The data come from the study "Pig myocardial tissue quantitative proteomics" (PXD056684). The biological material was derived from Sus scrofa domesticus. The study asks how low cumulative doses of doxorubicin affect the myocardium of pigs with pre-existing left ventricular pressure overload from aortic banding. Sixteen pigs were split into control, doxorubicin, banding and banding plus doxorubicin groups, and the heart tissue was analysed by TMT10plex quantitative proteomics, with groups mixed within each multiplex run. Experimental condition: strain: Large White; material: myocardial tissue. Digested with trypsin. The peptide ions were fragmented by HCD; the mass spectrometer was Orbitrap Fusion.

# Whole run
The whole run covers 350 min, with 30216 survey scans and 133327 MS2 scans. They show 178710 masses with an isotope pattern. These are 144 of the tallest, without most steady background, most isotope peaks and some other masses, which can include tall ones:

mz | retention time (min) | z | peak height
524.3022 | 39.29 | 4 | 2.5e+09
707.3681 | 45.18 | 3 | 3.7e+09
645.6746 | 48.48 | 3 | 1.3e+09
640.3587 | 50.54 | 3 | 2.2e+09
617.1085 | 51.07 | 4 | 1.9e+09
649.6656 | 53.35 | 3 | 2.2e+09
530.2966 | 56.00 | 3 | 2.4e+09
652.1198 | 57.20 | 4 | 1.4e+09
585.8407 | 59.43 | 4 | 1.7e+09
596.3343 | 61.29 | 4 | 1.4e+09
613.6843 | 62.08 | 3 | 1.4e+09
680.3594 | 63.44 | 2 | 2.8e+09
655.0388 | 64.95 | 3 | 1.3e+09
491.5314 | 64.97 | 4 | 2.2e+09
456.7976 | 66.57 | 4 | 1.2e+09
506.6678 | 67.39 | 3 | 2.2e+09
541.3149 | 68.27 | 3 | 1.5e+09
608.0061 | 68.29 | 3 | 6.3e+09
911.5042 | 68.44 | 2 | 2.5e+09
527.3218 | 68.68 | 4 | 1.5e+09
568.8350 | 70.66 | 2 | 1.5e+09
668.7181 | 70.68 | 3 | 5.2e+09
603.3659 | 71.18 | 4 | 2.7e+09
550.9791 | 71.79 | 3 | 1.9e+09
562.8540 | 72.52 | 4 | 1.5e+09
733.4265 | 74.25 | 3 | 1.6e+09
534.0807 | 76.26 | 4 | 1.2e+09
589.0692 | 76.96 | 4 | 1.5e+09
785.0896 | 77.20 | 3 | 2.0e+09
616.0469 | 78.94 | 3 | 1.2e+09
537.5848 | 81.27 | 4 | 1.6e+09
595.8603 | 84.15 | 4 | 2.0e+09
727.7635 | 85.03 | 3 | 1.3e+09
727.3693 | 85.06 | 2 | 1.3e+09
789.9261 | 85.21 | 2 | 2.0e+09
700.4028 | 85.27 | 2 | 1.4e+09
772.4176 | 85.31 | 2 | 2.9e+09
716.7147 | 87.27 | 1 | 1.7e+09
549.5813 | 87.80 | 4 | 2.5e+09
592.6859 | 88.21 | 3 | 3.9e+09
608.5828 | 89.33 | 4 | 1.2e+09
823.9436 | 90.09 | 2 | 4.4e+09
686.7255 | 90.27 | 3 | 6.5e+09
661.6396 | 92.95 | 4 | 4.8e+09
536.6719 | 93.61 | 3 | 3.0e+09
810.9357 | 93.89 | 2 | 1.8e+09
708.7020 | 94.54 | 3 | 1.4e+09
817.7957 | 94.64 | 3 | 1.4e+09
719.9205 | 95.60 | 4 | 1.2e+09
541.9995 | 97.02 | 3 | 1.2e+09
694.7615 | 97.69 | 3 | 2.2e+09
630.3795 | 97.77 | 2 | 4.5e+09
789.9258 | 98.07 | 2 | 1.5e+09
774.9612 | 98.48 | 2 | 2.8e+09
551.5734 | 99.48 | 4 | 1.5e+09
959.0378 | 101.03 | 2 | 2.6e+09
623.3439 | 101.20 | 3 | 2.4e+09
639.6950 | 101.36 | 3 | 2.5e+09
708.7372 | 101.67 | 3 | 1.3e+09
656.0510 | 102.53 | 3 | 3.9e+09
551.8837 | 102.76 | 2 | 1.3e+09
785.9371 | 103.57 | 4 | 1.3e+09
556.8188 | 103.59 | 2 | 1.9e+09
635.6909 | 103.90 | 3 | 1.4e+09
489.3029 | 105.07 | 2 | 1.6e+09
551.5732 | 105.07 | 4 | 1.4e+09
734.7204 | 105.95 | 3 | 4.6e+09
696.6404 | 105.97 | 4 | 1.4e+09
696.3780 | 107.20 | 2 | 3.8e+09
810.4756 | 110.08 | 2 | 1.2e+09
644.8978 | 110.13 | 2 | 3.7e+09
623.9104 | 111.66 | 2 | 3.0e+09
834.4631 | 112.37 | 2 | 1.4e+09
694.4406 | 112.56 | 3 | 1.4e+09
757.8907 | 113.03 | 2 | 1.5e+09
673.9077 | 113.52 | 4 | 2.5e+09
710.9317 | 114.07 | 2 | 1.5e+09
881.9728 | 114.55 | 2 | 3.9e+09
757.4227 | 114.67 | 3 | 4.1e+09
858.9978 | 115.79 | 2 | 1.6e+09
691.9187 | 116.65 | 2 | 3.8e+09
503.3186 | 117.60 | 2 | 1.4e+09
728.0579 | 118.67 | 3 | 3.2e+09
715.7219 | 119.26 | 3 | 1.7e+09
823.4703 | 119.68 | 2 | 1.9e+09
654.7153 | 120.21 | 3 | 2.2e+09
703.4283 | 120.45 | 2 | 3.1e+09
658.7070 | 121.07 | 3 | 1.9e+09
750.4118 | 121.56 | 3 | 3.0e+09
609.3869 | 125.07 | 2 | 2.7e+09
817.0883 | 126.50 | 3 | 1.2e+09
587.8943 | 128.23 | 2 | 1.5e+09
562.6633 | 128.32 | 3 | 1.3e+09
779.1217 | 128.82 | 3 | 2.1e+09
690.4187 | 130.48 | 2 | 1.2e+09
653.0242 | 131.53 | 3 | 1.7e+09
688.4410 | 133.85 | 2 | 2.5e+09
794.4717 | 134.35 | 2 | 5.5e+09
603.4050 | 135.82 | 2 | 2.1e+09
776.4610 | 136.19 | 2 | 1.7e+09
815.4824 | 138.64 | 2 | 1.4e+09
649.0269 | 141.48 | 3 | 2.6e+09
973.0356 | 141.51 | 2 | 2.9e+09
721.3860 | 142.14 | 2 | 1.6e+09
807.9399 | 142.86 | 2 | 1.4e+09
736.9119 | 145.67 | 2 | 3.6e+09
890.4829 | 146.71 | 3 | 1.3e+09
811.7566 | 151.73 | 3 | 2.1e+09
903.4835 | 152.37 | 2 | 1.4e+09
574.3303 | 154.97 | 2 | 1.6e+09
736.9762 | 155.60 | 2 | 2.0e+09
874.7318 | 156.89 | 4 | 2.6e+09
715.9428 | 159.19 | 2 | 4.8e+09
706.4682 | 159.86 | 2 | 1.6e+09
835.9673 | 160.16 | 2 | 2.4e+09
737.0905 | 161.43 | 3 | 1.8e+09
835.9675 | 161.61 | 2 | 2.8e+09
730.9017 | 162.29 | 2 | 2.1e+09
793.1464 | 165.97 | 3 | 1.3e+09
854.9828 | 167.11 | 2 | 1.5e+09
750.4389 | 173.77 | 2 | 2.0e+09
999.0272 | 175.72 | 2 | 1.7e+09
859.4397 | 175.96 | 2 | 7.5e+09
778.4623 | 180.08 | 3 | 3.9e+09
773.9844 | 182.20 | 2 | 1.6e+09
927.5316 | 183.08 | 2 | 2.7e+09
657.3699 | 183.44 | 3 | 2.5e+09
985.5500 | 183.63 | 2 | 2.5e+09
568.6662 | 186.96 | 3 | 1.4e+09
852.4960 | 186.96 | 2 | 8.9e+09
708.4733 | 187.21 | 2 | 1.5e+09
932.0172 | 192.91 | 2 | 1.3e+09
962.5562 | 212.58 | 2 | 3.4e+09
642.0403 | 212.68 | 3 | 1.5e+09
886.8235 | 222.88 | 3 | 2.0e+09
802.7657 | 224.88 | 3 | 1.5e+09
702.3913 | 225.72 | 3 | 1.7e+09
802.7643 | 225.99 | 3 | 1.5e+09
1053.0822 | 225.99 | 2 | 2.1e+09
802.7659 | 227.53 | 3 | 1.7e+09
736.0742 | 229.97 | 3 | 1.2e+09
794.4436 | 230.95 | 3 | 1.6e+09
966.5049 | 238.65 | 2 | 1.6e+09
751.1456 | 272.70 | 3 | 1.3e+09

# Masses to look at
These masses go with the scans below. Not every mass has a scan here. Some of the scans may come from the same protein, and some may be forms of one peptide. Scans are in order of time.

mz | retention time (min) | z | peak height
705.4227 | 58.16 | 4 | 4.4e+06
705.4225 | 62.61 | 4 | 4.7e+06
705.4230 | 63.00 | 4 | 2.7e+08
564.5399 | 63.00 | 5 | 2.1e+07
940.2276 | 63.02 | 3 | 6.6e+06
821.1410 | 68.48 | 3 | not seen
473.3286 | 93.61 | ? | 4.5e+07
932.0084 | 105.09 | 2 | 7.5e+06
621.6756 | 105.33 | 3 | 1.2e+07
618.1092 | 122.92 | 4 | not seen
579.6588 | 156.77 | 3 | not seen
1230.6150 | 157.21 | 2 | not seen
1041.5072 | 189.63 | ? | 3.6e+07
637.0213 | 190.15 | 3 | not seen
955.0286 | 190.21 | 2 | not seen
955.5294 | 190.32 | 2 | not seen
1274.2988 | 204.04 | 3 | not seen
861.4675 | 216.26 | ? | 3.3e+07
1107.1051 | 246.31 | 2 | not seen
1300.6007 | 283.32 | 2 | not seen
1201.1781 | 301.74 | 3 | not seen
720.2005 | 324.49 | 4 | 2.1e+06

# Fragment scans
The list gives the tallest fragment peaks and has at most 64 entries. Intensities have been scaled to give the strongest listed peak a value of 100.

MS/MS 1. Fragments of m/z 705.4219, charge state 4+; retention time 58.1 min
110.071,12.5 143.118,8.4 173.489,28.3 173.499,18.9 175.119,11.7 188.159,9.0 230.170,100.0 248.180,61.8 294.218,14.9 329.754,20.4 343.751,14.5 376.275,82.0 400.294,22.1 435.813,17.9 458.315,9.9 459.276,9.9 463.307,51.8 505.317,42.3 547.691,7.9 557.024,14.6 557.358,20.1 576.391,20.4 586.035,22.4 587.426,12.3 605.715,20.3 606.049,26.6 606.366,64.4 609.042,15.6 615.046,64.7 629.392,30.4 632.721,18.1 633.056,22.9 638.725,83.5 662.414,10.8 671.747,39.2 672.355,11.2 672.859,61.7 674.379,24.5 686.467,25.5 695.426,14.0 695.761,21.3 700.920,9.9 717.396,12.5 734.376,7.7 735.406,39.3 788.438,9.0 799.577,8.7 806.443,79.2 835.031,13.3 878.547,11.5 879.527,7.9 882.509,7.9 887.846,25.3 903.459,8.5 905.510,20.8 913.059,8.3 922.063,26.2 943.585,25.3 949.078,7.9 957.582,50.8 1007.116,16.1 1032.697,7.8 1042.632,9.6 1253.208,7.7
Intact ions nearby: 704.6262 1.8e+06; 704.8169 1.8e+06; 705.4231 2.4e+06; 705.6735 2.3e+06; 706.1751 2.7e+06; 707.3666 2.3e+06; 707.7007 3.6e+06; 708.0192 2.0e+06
Match: (tmt)-K(tmt)VLASGK(tmt)PAESSAVAETEK(tmt) (confidence 99%)
Source protein: NADH dehydrogenase [ubiquinone] 1 alpha subcomplex subunit 7 (NDUFA7, A0A8W4F7N8)
Peak assignments: 230.170 intact tag; 294.218 b1²⁺; 343.751 b2²⁺; 376.275 y1; 400.294 b3²⁺; 435.813 b4²⁺; 505.317 y2; 557.024 b10³⁺; 557.358 b10³⁺ 13C; 586.035 b11³⁺; 587.426 b1; 606.366 y3; 615.046 b12³⁺; 638.725 b13³⁺; 671.747 b14³⁺; 686.467 b7²⁺; 695.426 b15³⁺; 695.761 b15³⁺ 13C; 700.920 parent-H2O⁴⁺; 717.396 y4-H2O; 735.406 y4; 788.438 y5-H2O; 799.577 b3; 806.443 y5; 835.031 b10²⁺; 878.547 b11²⁺; 905.510 y6; 913.059 b12-H2O²⁺; 922.063 b12²⁺; 949.078 b13-NH3²⁺; 957.582 b13²⁺; 1007.116 b14²⁺; 1042.632 b15²⁺

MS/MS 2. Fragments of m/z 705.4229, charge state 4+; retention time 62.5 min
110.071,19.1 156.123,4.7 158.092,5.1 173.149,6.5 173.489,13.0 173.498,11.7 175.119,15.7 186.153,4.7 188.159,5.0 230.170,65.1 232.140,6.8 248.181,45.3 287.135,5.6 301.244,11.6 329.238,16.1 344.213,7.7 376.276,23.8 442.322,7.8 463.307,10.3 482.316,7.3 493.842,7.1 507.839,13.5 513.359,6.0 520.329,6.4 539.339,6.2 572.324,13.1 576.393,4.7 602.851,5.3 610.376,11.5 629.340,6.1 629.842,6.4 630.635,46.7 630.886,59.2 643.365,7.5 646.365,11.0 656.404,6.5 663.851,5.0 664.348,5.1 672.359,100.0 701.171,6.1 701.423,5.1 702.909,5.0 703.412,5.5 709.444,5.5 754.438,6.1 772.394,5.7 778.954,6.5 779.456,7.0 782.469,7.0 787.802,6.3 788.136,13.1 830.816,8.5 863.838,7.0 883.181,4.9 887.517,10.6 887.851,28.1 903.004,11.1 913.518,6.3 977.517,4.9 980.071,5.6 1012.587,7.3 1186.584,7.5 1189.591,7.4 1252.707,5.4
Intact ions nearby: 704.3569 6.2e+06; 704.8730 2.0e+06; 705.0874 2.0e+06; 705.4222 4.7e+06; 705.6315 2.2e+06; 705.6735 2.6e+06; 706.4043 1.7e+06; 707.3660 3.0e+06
Match: (tmt)-VLASGK(tmt)PAESSAVAETEK(tmt)K(tmt) (confidence 90%)
Source protein: NADH dehydrogenase [ubiquinone] 1 alpha subcomplex subunit 7 (NDUFA7, A0A8W4F7N8)
Peak assignments: 230.170 intact tag; 301.244 a1; 329.238 b1; 376.276 y1; 442.322 b2; 482.316 y4²⁺; 507.839 b6²⁺; 513.359 b3; 656.404 b9²⁺; 701.171 parent-NH3⁴⁺; 701.423 parent-NH3⁴⁺ 13C; 754.438 y10²⁺; 778.954 b12²⁺; 779.456 b12²⁺ 13C; 830.816 y18³⁺; 903.004 y13²⁺

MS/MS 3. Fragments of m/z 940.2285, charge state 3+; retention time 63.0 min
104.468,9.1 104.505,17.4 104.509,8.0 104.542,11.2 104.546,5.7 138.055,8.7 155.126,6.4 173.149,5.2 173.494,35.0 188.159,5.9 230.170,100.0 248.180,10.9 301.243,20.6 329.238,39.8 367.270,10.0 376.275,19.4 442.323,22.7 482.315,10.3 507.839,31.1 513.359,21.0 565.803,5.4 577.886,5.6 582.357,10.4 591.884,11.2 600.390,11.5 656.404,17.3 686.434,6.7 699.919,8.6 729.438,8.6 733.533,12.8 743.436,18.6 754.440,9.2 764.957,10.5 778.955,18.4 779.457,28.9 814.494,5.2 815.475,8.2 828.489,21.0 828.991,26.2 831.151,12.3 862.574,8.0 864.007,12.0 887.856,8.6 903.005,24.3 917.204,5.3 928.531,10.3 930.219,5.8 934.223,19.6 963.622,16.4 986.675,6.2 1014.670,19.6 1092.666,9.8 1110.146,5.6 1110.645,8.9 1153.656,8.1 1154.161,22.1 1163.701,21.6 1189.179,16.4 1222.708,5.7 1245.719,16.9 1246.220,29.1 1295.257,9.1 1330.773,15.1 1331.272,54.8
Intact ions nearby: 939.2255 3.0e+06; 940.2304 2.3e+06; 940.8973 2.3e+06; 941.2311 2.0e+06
The same neutral mass as scan 2, at another charge. Recurring here: that scan's b3, b6²⁺, b9²⁺, b12²⁺, y1, y4²⁺, y10²⁺ and y13²⁺.
Match: (tmt)-VLASGK(tmt)PAESSAVAETEK(tmt)K(tmt) (confidence 99%)
Source protein: NADH dehydrogenase [ubiquinone] 1 alpha subcomplex subunit 7 (NDUFA7, A0A8W4F7N8)
Peak assignments: 230.170 intact tag; 301.243 a1; 329.238 b1; 367.270 y2²⁺; 376.275 y1; 442.323 b2; 482.315 y4²⁺; 507.839 b6²⁺; 513.359 b3; 582.357 y6²⁺; 591.884 b8²⁺; 600.390 b4; 656.404 b9²⁺; 699.919 b10²⁺; 733.533 y2; 743.436 b11²⁺; 754.440 y10²⁺; 778.955 b12²⁺; 779.457 b12²⁺ 13C; 828.489 b13²⁺; 828.991 b13²⁺ 13C; 862.574 y3; 864.007 b14²⁺; 903.005 y13²⁺; 928.531 b15²⁺; 934.223 parent-H2O³⁺; 963.622 y4; 986.675 a6; 1014.670 b6; 1092.666 y5; 1110.146 y15²⁺; 1110.645 y15²⁺ 13C; 1153.656 y16²⁺; 1163.701 y6; 1189.179 y17²⁺; 1245.719 y18²⁺; 1246.220 y18²⁺ 13C

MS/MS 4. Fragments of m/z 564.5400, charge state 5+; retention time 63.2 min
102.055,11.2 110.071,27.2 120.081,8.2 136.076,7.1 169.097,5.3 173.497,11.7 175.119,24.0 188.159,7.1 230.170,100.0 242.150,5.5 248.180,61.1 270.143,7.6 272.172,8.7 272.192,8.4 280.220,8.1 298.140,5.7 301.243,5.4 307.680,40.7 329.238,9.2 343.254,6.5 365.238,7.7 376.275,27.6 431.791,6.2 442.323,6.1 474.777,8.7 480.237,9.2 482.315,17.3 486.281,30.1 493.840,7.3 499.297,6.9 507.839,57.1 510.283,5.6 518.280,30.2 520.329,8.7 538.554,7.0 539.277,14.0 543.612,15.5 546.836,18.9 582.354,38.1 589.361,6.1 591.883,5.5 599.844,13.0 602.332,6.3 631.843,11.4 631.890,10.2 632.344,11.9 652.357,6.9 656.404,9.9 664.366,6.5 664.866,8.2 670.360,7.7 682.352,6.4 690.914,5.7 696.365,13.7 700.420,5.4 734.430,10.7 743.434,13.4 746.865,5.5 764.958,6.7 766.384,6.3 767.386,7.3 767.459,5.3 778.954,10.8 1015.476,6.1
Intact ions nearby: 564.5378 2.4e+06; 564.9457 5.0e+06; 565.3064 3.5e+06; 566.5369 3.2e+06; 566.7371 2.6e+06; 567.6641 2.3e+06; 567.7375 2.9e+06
Same neutral mass as scan 3, at another charge and at about the same time. Shared peaks include scan 3's b6²⁺, b8²⁺, b9²⁺, b11²⁺, b12²⁺, y1, y4²⁺ and y6²⁺.
Match: (tmt)-VLASGK(tmt)PAESSAVAETEK(tmt)K(tmt) (confidence 99%)
Source protein: NADH dehydrogenase [ubiquinone] 1 alpha subcomplex subunit 7 (NDUFA7, A0A8W4F7N8)
Peak assignments: 102.055 imm(E); 230.170 intact tag; 242.150 internal AVA; 298.140 internal PAE; 301.243 a1; 329.238 b1; 376.275 y1; 431.791 y3²⁺; 442.323 b2; 482.315 y4²⁺; 507.839 b6²⁺; 546.836 y5²⁺; 582.354 y6²⁺; 591.883 b8²⁺; 631.890 y7²⁺; 656.404 b9²⁺; 690.914 b10-H2O²⁺; 734.430 b11-H2O²⁺; 743.434 b11²⁺; 778.954 b12²⁺

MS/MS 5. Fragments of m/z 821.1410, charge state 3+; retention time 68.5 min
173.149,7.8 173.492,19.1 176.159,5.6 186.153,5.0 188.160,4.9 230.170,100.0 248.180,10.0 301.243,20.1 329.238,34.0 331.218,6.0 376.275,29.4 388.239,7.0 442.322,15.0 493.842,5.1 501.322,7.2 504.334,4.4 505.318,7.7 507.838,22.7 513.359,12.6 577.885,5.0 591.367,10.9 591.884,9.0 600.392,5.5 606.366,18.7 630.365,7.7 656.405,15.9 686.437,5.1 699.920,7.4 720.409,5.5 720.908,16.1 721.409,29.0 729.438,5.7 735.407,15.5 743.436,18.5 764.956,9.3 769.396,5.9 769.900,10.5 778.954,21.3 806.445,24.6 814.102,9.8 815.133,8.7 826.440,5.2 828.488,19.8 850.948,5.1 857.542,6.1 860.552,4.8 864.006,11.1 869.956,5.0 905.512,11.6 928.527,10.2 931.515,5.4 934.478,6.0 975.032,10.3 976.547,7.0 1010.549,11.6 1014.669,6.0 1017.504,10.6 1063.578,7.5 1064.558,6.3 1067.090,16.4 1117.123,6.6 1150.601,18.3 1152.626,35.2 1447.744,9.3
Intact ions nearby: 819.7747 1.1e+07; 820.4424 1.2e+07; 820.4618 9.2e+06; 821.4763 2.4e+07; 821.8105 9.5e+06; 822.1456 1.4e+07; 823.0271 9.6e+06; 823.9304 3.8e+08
Relative to scan 1, the neutral mass is about 357.26 Da lighter. Shared peaks include scan 1's y1, y2, y3, y4, y5 and y6. Shifted by that mass, divided by the ion's charge: that scan's b3 to 442.322 (b2 here), b7²⁺ to 507.838 (b6²⁺ here), b10²⁺ to 656.405 (b9²⁺ here), b11²⁺ to 699.920 (b10²⁺ here), b12²⁺ to 743.436 (b11²⁺ here).
Match: (tmt)-VLASGK(tmt)PAESSAVAETEK(tmt) (confidence 99%)
Source protein: NADH dehydrogenase [ubiquinone] 1 alpha subcomplex subunit 7 (NDUFA7, A0A8W4F7N8)
Peak assignments: 230.170 intact tag; 301.243 a1; 329.238 b1; 376.275 y1; 442.322 b2; 505.318 y2; 507.838 b6²⁺; 513.359 b3; 591.884 b8²⁺; 600.392 b4; 606.366 y3; 656.405 b9²⁺; 699.920 b10²⁺; 735.407 y4; 743.436 b11²⁺; 778.954 b12²⁺; 806.445 y5; 815.133 parent-H2O³⁺; 828.488 b13²⁺; 864.006 b14²⁺; 905.512 y6; 928.527 b15²⁺; 931.515 y14²⁺; 975.032 y15²⁺; 976.547 y7; 1010.549 y16²⁺; 1014.669 b6; 1063.578 y8; 1067.090 y17²⁺; 1447.744 y12

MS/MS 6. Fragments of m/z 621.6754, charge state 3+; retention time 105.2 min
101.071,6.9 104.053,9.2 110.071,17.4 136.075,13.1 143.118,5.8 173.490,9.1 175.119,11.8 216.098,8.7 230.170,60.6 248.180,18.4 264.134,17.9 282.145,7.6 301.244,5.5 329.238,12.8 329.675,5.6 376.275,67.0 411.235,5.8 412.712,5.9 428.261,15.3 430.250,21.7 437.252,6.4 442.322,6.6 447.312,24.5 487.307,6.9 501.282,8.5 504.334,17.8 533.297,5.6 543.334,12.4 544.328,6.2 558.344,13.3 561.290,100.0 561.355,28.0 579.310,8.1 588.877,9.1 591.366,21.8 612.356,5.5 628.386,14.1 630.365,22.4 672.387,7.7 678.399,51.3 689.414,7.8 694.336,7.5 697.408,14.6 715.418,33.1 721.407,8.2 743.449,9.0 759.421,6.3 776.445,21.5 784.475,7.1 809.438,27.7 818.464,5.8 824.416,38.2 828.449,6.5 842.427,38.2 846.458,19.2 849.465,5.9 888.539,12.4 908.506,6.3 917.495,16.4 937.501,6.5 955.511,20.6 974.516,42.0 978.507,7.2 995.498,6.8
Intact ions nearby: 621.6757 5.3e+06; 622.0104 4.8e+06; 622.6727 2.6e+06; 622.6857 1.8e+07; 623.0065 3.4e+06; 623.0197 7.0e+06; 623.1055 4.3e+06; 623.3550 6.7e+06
Match: (tmt)-EAMPPSIVMSSQK(tmt) (confidence 99%)
Source protein: NADH dehydrogenase [ubiquinone] 1 alpha subcomplex subunit 7 (NDUFA7, A0A8W4F7N8)
Peak assignments: 101.071 imm(Q); 104.053 imm(M); 216.098 internal SQ; 230.170 intact tag; 264.134 internal PPS-H2O; 282.145 internal PPS; 376.275 y1; 430.250 b2; 487.307 y2-NH3; 504.334 y2; 533.297 a3; 561.290 b3; 591.366 y3; 678.399 y4; 809.438 y5; 824.416 b6-H2O; 842.427 b6; 908.506 y6; 937.501 b7-H2O; 955.511 b7

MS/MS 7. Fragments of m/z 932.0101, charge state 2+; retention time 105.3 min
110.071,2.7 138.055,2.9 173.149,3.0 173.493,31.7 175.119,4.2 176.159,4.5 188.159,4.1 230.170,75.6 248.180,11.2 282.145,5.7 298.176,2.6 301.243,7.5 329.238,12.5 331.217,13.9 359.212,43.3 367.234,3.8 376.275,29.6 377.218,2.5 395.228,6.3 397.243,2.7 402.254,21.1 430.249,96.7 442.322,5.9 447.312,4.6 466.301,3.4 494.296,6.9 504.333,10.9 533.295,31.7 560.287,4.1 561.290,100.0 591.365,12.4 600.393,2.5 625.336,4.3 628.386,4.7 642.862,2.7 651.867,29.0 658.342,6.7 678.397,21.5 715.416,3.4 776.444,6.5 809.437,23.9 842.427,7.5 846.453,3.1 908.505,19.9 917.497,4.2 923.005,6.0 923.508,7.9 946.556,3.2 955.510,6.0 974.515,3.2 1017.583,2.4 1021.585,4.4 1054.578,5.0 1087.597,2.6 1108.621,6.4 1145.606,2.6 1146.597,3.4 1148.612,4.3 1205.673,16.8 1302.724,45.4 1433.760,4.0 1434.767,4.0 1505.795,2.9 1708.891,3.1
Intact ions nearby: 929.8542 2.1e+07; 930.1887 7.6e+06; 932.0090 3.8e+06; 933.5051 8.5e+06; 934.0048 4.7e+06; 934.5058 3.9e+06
The same neutral mass as scan 6, at another charge and at about the same time. Shared peaks include scan 6's b6, b7, y1, y2, y3, y4, y5 and y6.
Match: (tmt)-EAMPPSIVMSSQK(tmt) (confidence 99%)
Source protein: NADH dehydrogenase [ubiquinone] 1 alpha subcomplex subunit 7 (NDUFA7, A0A8W4F7N8)
Peak assignments: 230.170 intact tag; 282.145 internal PPS; 298.176 internal PSI; 331.217 a1; 359.212 b1; 376.275 y1; 395.228 internal PPSI; 397.243 internal PSIV; 402.254 a2; 430.249 b2; 494.296 internal PPSIV; 504.333 y2; 533.295 a3; 561.290 b3; 591.365 y3; 625.336 internal PPSIVM; 642.862 y10-H2O²⁺; 651.867 y10²⁺; 658.342 b4; 678.397 y4; 809.437 y5; 842.427 b6; 908.505 y6; 923.005 parent-H2O²⁺; 923.508 parent-H2O²⁺ 13C; 955.510 b7; 1021.585 y7; 1054.578 b8; 1108.621 y8; 1205.673 y9; 1302.724 y10; 1433.760 y11; 1434.767 y11 13C

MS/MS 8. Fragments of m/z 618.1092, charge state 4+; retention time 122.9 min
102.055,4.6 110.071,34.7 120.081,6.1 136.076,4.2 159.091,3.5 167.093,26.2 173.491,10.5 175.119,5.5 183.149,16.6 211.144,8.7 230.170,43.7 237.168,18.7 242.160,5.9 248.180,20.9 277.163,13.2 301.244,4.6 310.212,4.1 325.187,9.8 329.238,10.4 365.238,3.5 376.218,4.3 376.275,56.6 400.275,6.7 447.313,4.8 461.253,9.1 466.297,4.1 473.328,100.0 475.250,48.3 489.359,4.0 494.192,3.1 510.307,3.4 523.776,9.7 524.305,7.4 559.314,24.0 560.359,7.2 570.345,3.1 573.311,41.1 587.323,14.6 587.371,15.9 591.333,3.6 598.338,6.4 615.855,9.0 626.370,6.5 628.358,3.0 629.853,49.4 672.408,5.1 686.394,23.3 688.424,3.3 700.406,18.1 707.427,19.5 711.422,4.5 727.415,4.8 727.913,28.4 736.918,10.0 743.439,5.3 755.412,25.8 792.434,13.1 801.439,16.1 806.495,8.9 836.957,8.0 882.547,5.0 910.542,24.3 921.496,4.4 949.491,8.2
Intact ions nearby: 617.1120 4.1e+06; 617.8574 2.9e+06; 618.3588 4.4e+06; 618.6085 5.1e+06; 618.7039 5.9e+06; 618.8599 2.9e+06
Match: (tmt)-VAPEEH(cam)PVLLTEAPLNPK(tmt) (confidence 90%)
Source protein: Actin, cytoplasmic 1 (ACTB, Q6QAQ1)
Peak assignments: 102.055 imm(E); 110.071 imm(H); 183.149 internal PL-CO; 211.144 internal PL; 230.170 intact tag; 237.168 y2²⁺; 301.244 a1; 310.212 internal PVL; 325.187 internal PLN; 329.238 b1; 376.275 y1; 400.275 b2; 473.328 y2; 475.250 b6²⁺; 523.776 b7²⁺; 570.345 y3-NH3; 573.311 b8²⁺; 587.371 y3; 626.370 b4; 629.853 b9²⁺; 686.394 b10²⁺; 727.415 a5; 727.913 b11-H2O²⁺; 736.918 b11²⁺; 755.412 b5; 792.434 b12-H2O²⁺; 801.439 b12²⁺; 836.957 b13²⁺; 921.496 a6; 949.491 b6

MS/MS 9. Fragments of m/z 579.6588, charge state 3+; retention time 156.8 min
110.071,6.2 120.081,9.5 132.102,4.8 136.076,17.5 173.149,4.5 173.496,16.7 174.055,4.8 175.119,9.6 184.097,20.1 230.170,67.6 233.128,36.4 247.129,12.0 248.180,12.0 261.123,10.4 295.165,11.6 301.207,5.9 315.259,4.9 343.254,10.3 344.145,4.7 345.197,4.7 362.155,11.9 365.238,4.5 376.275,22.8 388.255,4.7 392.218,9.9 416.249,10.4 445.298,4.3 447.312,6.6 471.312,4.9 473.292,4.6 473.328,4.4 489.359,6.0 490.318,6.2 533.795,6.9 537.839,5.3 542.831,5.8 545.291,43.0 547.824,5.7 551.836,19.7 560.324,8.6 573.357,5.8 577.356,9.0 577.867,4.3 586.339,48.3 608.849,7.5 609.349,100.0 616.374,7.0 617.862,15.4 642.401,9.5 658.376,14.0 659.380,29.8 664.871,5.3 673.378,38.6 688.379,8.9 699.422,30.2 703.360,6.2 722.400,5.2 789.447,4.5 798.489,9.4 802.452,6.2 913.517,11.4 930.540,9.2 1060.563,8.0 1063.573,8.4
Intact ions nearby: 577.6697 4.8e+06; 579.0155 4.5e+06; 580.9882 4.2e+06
Match: (tmt)-WELSK(tmt)DQPYL (confidence 99%)
Source protein: NADH dehydrogenase [ubiquinone] 1 alpha subcomplex subunit 7 (NDUFA7, A0A8W4F7N8)
Peak assignments: 132.102 y1; 136.076 imm(Y); 230.170 intact tag; 295.165 y2; 388.255 a1; 392.218 y3; 416.249 b1; 542.831 b5-H2O²⁺; 545.291 b2; 551.836 b5²⁺; 560.324 internal SK(tmt)D; 609.349 b6²⁺; 658.376 b3; 664.871 b7-NH3²⁺; 673.378 b7²⁺; 688.379 internal SK(tmt)DQ

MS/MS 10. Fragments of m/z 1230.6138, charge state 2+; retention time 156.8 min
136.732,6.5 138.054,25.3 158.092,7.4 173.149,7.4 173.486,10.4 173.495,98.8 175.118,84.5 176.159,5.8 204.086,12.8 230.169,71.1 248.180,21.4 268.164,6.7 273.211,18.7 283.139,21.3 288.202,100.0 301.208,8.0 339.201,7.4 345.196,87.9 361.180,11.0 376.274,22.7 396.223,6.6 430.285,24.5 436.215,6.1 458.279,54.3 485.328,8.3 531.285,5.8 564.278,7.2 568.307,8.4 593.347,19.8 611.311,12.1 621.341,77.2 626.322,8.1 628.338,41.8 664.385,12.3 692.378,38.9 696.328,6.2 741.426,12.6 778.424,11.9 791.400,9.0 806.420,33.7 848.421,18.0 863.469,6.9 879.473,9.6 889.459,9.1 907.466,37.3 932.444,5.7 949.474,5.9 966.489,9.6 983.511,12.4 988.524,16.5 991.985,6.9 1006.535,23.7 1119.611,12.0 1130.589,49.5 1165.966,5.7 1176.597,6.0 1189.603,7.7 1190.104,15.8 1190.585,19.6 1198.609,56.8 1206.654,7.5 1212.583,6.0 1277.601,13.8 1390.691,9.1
Match: (tmt)-DLYANTVLSGGTTM(ox)YPGIADR (confidence 99%)
Source protein: Actin, cytoplasmic 1 (ACTB, Q6QAQ1)
Peak assignments: 158.092 y1-NH3; 175.118 y1; 230.169 intact tag; 268.164 internal PGI; 339.201 internal PGIA; 345.196 b1; 361.180 y3; 430.285 a2; 458.279 b2; 531.285 y5; 593.347 a3; 611.311 y6-NH3; 621.341 b3; 628.338 y6; 664.385 a4; 692.378 b4; 778.424 a5; 791.400 y7; 806.420 b5; 879.473 a6; 889.459 b6-H2O; 907.466 b6; 988.524 b7-H2O; 1006.535 b7; 1119.611 b8; 1198.609 parent-CH4SO²⁺; 1206.654 b9; 1277.601 y13-CH4SO; 1390.691 y14-CH4SO

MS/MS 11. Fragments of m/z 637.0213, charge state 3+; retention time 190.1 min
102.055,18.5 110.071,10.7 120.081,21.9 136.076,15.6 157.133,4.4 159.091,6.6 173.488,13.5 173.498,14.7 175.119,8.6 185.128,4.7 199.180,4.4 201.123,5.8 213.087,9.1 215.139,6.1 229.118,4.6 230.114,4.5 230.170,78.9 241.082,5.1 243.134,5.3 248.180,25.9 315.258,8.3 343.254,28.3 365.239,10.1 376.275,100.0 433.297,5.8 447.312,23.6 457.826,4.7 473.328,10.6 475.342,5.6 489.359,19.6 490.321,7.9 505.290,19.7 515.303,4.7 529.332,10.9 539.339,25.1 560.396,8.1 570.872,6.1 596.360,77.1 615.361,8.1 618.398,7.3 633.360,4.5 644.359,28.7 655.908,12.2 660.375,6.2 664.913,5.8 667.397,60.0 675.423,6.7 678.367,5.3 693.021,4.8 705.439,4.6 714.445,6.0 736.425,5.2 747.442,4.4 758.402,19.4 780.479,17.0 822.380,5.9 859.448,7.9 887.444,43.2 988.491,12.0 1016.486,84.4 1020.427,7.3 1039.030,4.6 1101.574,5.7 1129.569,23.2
Match: (tmt)-IWDNEELLAGYK(tmt) (confidence 99%)
Source protein: Asparagine--tRNA ligase, cytoplasmic (NARS1, A0A4X1U3D2)
Peak assignments: 102.055 imm(E); 136.076 imm(Y); 157.133 internal LA-CO; 159.091 imm(W); 185.128 internal LA; 215.139 internal EL-CO; 230.170 intact tag; 243.134 internal EL; 315.258 a1; 343.254 b1; 376.275 y1; 529.332 b2; 539.339 y2; 596.360 y3; 644.359 b3; 667.397 y4; 758.402 b4; 780.479 y5; 859.448 a5; 887.444 b5; 988.491 a6; 1016.486 b6; 1101.574 a7; 1129.569 b7

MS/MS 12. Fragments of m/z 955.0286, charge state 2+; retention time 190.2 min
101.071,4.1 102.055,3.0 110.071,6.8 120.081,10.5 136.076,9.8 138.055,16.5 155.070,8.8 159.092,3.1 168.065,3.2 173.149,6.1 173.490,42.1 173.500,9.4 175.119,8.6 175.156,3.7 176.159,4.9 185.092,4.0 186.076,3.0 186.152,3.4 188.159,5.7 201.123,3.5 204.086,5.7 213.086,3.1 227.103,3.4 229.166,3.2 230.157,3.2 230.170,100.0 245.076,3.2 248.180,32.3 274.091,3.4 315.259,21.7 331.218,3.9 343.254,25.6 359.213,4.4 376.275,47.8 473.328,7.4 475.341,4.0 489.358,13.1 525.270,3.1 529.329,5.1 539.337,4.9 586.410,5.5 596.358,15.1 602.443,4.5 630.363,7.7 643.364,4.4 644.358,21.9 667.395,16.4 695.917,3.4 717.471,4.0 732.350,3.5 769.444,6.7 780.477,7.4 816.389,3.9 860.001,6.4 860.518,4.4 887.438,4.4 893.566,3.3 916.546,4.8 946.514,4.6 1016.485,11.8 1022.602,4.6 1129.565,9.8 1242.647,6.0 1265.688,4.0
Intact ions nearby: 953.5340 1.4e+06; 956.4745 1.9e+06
The same neutral mass as scan 11, in a different charge state and at about the same time. Shared peaks include that scan's b5, b6, b7, y1, y2, y3, y4 and y5.
Match: (tmt)-IWDNEELLAGYK(tmt) (confidence 99%)
Source protein: Asparagine--tRNA ligase, cytoplasmic (NARS1, A0A4X1U3D2)
Peak assignments: 102.055 imm(E); 136.076 imm(Y); 159.092 imm(W); 230.170 intact tag; 315.259 a1; 343.254 b1; 376.275 y1; 529.329 b2; 539.337 y2; 596.358 y3; 644.358 b3; 667.395 y4; 780.477 y5; 887.438 b5; 893.566 y6; 946.514 parent-NH3²⁺; 1016.485 b6; 1022.602 y7; 1129.565 b7; 1242.647 b8; 1265.688 y9

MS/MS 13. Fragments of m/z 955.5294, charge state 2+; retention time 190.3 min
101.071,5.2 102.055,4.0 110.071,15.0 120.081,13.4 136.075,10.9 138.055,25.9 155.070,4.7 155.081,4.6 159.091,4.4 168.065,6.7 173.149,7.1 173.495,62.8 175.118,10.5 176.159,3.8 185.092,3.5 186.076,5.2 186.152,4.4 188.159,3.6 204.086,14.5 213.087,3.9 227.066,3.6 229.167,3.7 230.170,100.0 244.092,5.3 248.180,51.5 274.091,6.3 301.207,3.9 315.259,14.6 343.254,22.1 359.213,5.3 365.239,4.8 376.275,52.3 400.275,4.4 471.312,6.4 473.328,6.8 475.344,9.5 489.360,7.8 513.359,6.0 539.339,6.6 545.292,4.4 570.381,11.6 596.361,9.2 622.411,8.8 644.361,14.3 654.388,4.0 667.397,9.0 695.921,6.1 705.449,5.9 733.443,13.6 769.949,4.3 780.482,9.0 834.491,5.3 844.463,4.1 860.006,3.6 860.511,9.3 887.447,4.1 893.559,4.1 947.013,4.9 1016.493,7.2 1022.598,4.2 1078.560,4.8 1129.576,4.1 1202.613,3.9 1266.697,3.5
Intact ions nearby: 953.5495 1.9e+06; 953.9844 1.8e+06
Match: (tmt)-IWDNEELLAGYK(tmt) selected as M+1 (confidence 99%)
Source protein: Asparagine--tRNA ligase, cytoplasmic (NARS1, A0A4X1U3D2)
Peak assignments: 102.055 imm(E); 136.075 imm(Y); 159.091 imm(W); 230.170 intact tag; 315.259 a1; 343.254 b1; 376.275 y1; 539.339 y2; 596.361 y3; 644.361 b3; 667.397 y4; 780.482 y5; 887.447 b5; 893.559 y6; 1016.493 b6; 1129.576 b7

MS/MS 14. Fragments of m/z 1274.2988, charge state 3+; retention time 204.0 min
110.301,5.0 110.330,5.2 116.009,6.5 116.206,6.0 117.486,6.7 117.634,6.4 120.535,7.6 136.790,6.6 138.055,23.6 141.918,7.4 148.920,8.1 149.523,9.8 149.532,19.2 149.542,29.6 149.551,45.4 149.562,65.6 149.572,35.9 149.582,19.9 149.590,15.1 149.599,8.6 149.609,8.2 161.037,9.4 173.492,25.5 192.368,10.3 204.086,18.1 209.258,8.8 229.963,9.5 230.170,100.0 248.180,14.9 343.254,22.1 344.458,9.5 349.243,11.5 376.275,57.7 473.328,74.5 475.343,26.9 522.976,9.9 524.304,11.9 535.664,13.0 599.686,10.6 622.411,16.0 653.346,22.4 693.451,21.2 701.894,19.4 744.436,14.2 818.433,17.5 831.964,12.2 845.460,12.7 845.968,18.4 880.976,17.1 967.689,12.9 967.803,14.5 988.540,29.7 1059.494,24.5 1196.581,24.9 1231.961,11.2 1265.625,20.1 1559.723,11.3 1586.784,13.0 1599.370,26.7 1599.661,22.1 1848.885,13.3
Match: unassigned

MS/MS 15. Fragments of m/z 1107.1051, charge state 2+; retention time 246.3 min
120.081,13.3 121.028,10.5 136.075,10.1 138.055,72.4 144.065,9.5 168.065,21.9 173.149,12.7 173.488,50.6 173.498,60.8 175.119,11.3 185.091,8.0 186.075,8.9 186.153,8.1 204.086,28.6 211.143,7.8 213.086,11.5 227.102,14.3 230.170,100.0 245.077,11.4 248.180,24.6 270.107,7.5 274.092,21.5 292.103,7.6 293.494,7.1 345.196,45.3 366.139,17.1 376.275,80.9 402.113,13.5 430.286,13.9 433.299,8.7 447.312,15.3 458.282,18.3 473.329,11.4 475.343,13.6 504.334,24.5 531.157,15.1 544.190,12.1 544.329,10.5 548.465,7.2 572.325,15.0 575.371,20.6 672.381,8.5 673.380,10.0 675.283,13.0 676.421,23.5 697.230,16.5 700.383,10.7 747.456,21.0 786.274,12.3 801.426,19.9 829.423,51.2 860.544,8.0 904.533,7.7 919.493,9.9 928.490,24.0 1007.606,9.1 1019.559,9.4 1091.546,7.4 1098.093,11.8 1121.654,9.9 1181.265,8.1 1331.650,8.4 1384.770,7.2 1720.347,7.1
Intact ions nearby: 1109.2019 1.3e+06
Match: no confident match
Some peaks fit a peptide that may have been co-isolated: (tmt)-DINQEVYNFLATAGAK(tmt), 2+, precursor 1106.61. Ions: 376.275 y1; 447.312 y2; 458.282 b2; 504.334 y3; 572.325 b3; 575.371 y4; 676.421 y5; 700.383 b4; 747.456 y6; 829.423 b5; 860.544 y7; 928.490 b6; 1007.606 y8; 1121.654 y9

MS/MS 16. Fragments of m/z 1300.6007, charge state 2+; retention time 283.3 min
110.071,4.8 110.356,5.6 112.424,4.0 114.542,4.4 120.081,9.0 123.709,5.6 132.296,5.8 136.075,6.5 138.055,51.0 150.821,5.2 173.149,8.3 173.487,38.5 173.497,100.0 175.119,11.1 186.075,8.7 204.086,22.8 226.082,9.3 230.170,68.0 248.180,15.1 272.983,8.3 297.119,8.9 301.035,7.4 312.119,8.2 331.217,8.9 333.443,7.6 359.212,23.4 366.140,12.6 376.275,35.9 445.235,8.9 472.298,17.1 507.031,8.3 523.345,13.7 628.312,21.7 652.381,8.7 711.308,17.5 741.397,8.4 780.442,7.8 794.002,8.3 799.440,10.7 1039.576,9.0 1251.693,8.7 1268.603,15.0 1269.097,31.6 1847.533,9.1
Match: none found

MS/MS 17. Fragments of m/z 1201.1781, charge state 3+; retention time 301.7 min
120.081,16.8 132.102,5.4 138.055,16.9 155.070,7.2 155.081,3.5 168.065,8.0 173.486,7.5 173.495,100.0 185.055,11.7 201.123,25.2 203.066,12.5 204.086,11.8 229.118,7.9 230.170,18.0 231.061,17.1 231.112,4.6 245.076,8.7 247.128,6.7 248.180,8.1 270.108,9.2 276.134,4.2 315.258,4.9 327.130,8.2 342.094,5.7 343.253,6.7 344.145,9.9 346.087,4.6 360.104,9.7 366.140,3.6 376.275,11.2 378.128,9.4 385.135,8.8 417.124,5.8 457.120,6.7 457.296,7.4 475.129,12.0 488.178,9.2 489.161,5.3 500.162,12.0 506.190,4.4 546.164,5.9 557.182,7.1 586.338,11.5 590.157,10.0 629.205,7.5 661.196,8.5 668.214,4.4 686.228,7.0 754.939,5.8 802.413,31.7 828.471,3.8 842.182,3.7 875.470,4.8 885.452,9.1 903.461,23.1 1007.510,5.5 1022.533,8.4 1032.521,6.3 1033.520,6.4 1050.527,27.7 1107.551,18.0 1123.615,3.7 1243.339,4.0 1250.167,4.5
Match: (tmt)-INETDTFGPGDDDEIQFDDIADDDEDIDDI (confidence 90%)
Source protein: non-specific serine/threonine protein kinase (RPS6KA3, A0A8D1EA29)
Peak assignments: 120.081 imm(F); 132.102 y1; 229.118 y2-H2O; 230.170 intact tag; 247.128 y2; 270.108 internal PGD; 315.258 a1; 327.130 internal GPGD; 342.094 internal DDE-H2O; 343.253 b1; 344.145 y3-H2O; 346.087 internal DDD; 360.104 internal DDE; 378.128 internal FDD; 385.135 internal PGDD; 417.124 internal ADDD; 457.296 b2; 475.129 internal DDDE; 500.162 internal PGDDD; 506.190 internal QFDD; 586.338 b3; 629.205 internal PGDDDE; 802.413 b5; 875.470 a6; 885.452 b6-H2O; 903.461 b6; 1022.533 a7; 1032.521 b7-H2O; 1033.520 b7-H2O 13C; 1050.527 b7; 1107.551 b8

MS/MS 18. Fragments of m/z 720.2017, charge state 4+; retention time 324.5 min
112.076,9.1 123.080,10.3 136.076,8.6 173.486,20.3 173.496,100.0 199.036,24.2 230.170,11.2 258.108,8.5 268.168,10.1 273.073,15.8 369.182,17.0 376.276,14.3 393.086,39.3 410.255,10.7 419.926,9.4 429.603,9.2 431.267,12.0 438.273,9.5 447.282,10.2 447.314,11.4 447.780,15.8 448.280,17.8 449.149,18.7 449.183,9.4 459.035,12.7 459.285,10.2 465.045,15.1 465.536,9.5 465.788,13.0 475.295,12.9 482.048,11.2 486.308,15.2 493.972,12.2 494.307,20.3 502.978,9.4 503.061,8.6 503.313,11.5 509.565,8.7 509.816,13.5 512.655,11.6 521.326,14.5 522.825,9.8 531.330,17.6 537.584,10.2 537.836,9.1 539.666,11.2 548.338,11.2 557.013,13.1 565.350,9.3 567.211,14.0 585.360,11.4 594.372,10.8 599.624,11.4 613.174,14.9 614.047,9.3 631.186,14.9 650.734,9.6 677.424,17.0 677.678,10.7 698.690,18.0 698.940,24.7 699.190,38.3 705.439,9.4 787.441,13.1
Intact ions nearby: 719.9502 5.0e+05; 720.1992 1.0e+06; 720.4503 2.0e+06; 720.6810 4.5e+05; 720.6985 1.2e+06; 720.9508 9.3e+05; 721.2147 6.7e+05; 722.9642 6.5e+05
Match: unknown

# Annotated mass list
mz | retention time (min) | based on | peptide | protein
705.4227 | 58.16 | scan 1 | (tmt)-K(tmt)VLASGK(tmt)PAESSAVAETEK(tmt) | NDUFA7
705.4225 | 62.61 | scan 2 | (tmt)-VLASGK(tmt)PAESSAVAETEK(tmt)K(tmt) | NDUFA7
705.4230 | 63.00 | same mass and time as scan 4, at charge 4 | (tmt)-VLASGK(tmt)PAESSAVAETEK(tmt)K(tmt) | NDUFA7
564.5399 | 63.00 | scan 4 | (tmt)-VLASGK(tmt)PAESSAVAETEK(tmt)K(tmt) | NDUFA7
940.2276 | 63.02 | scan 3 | (tmt)-VLASGK(tmt)PAESSAVAETEK(tmt)K(tmt) | NDUFA7
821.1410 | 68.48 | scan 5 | (tmt)-VLASGK(tmt)PAESSAVAETEK(tmt) | NDUFA7
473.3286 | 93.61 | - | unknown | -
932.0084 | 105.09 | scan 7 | (tmt)-EAMPPSIVMSSQK(tmt) | NDUFA7
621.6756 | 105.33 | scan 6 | (tmt)-EAMPPSIVMSSQK(tmt) | NDUFA7
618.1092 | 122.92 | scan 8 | (tmt)-VAPEEH(cam)PVLLTEAPLNPK(tmt) | ACTB
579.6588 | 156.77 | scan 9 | (tmt)-WELSK(tmt)DQPYL | NDUFA7
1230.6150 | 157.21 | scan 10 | (tmt)-DLYANTVLSGGTTM(ox)YPGIADR | ACTB
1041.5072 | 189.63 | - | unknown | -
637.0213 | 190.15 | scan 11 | (tmt)-IWDNEELLAGYK(tmt) | NARS1
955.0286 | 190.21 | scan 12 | (tmt)-IWDNEELLAGYK(tmt) | NARS1
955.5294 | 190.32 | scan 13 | (tmt)-IWDNEELLAGYK(tmt) selected as M+1 | NARS1
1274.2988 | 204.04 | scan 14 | unknown | -
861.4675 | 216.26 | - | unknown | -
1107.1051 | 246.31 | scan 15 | unknown | -
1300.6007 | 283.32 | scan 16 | unknown | -
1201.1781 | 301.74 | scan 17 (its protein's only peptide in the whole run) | (tmt)-INETDTFGPGDDDEIQFDDIADDDEDIDDI | RPS6KA3 (rests on one peptide)
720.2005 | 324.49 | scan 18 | unknown | -

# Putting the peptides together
- Scans 1, 2, 3, 4, 5, 6, 7 and 9: 5 peptides of NADH dehydrogenase [ubiquinone] 1 alpha subcomplex subunit 7 (NDUFA7, A0A8W4F7N8). These scans cover residues 62-93 and 104-113 of its 113 residues.
- Scans 8 and 10: 2 peptides of Actin, cytoplasmic 1 (ACTB, Q6QAQ1). These scans cover residues 96-113 and 292-312 of its 375 residues.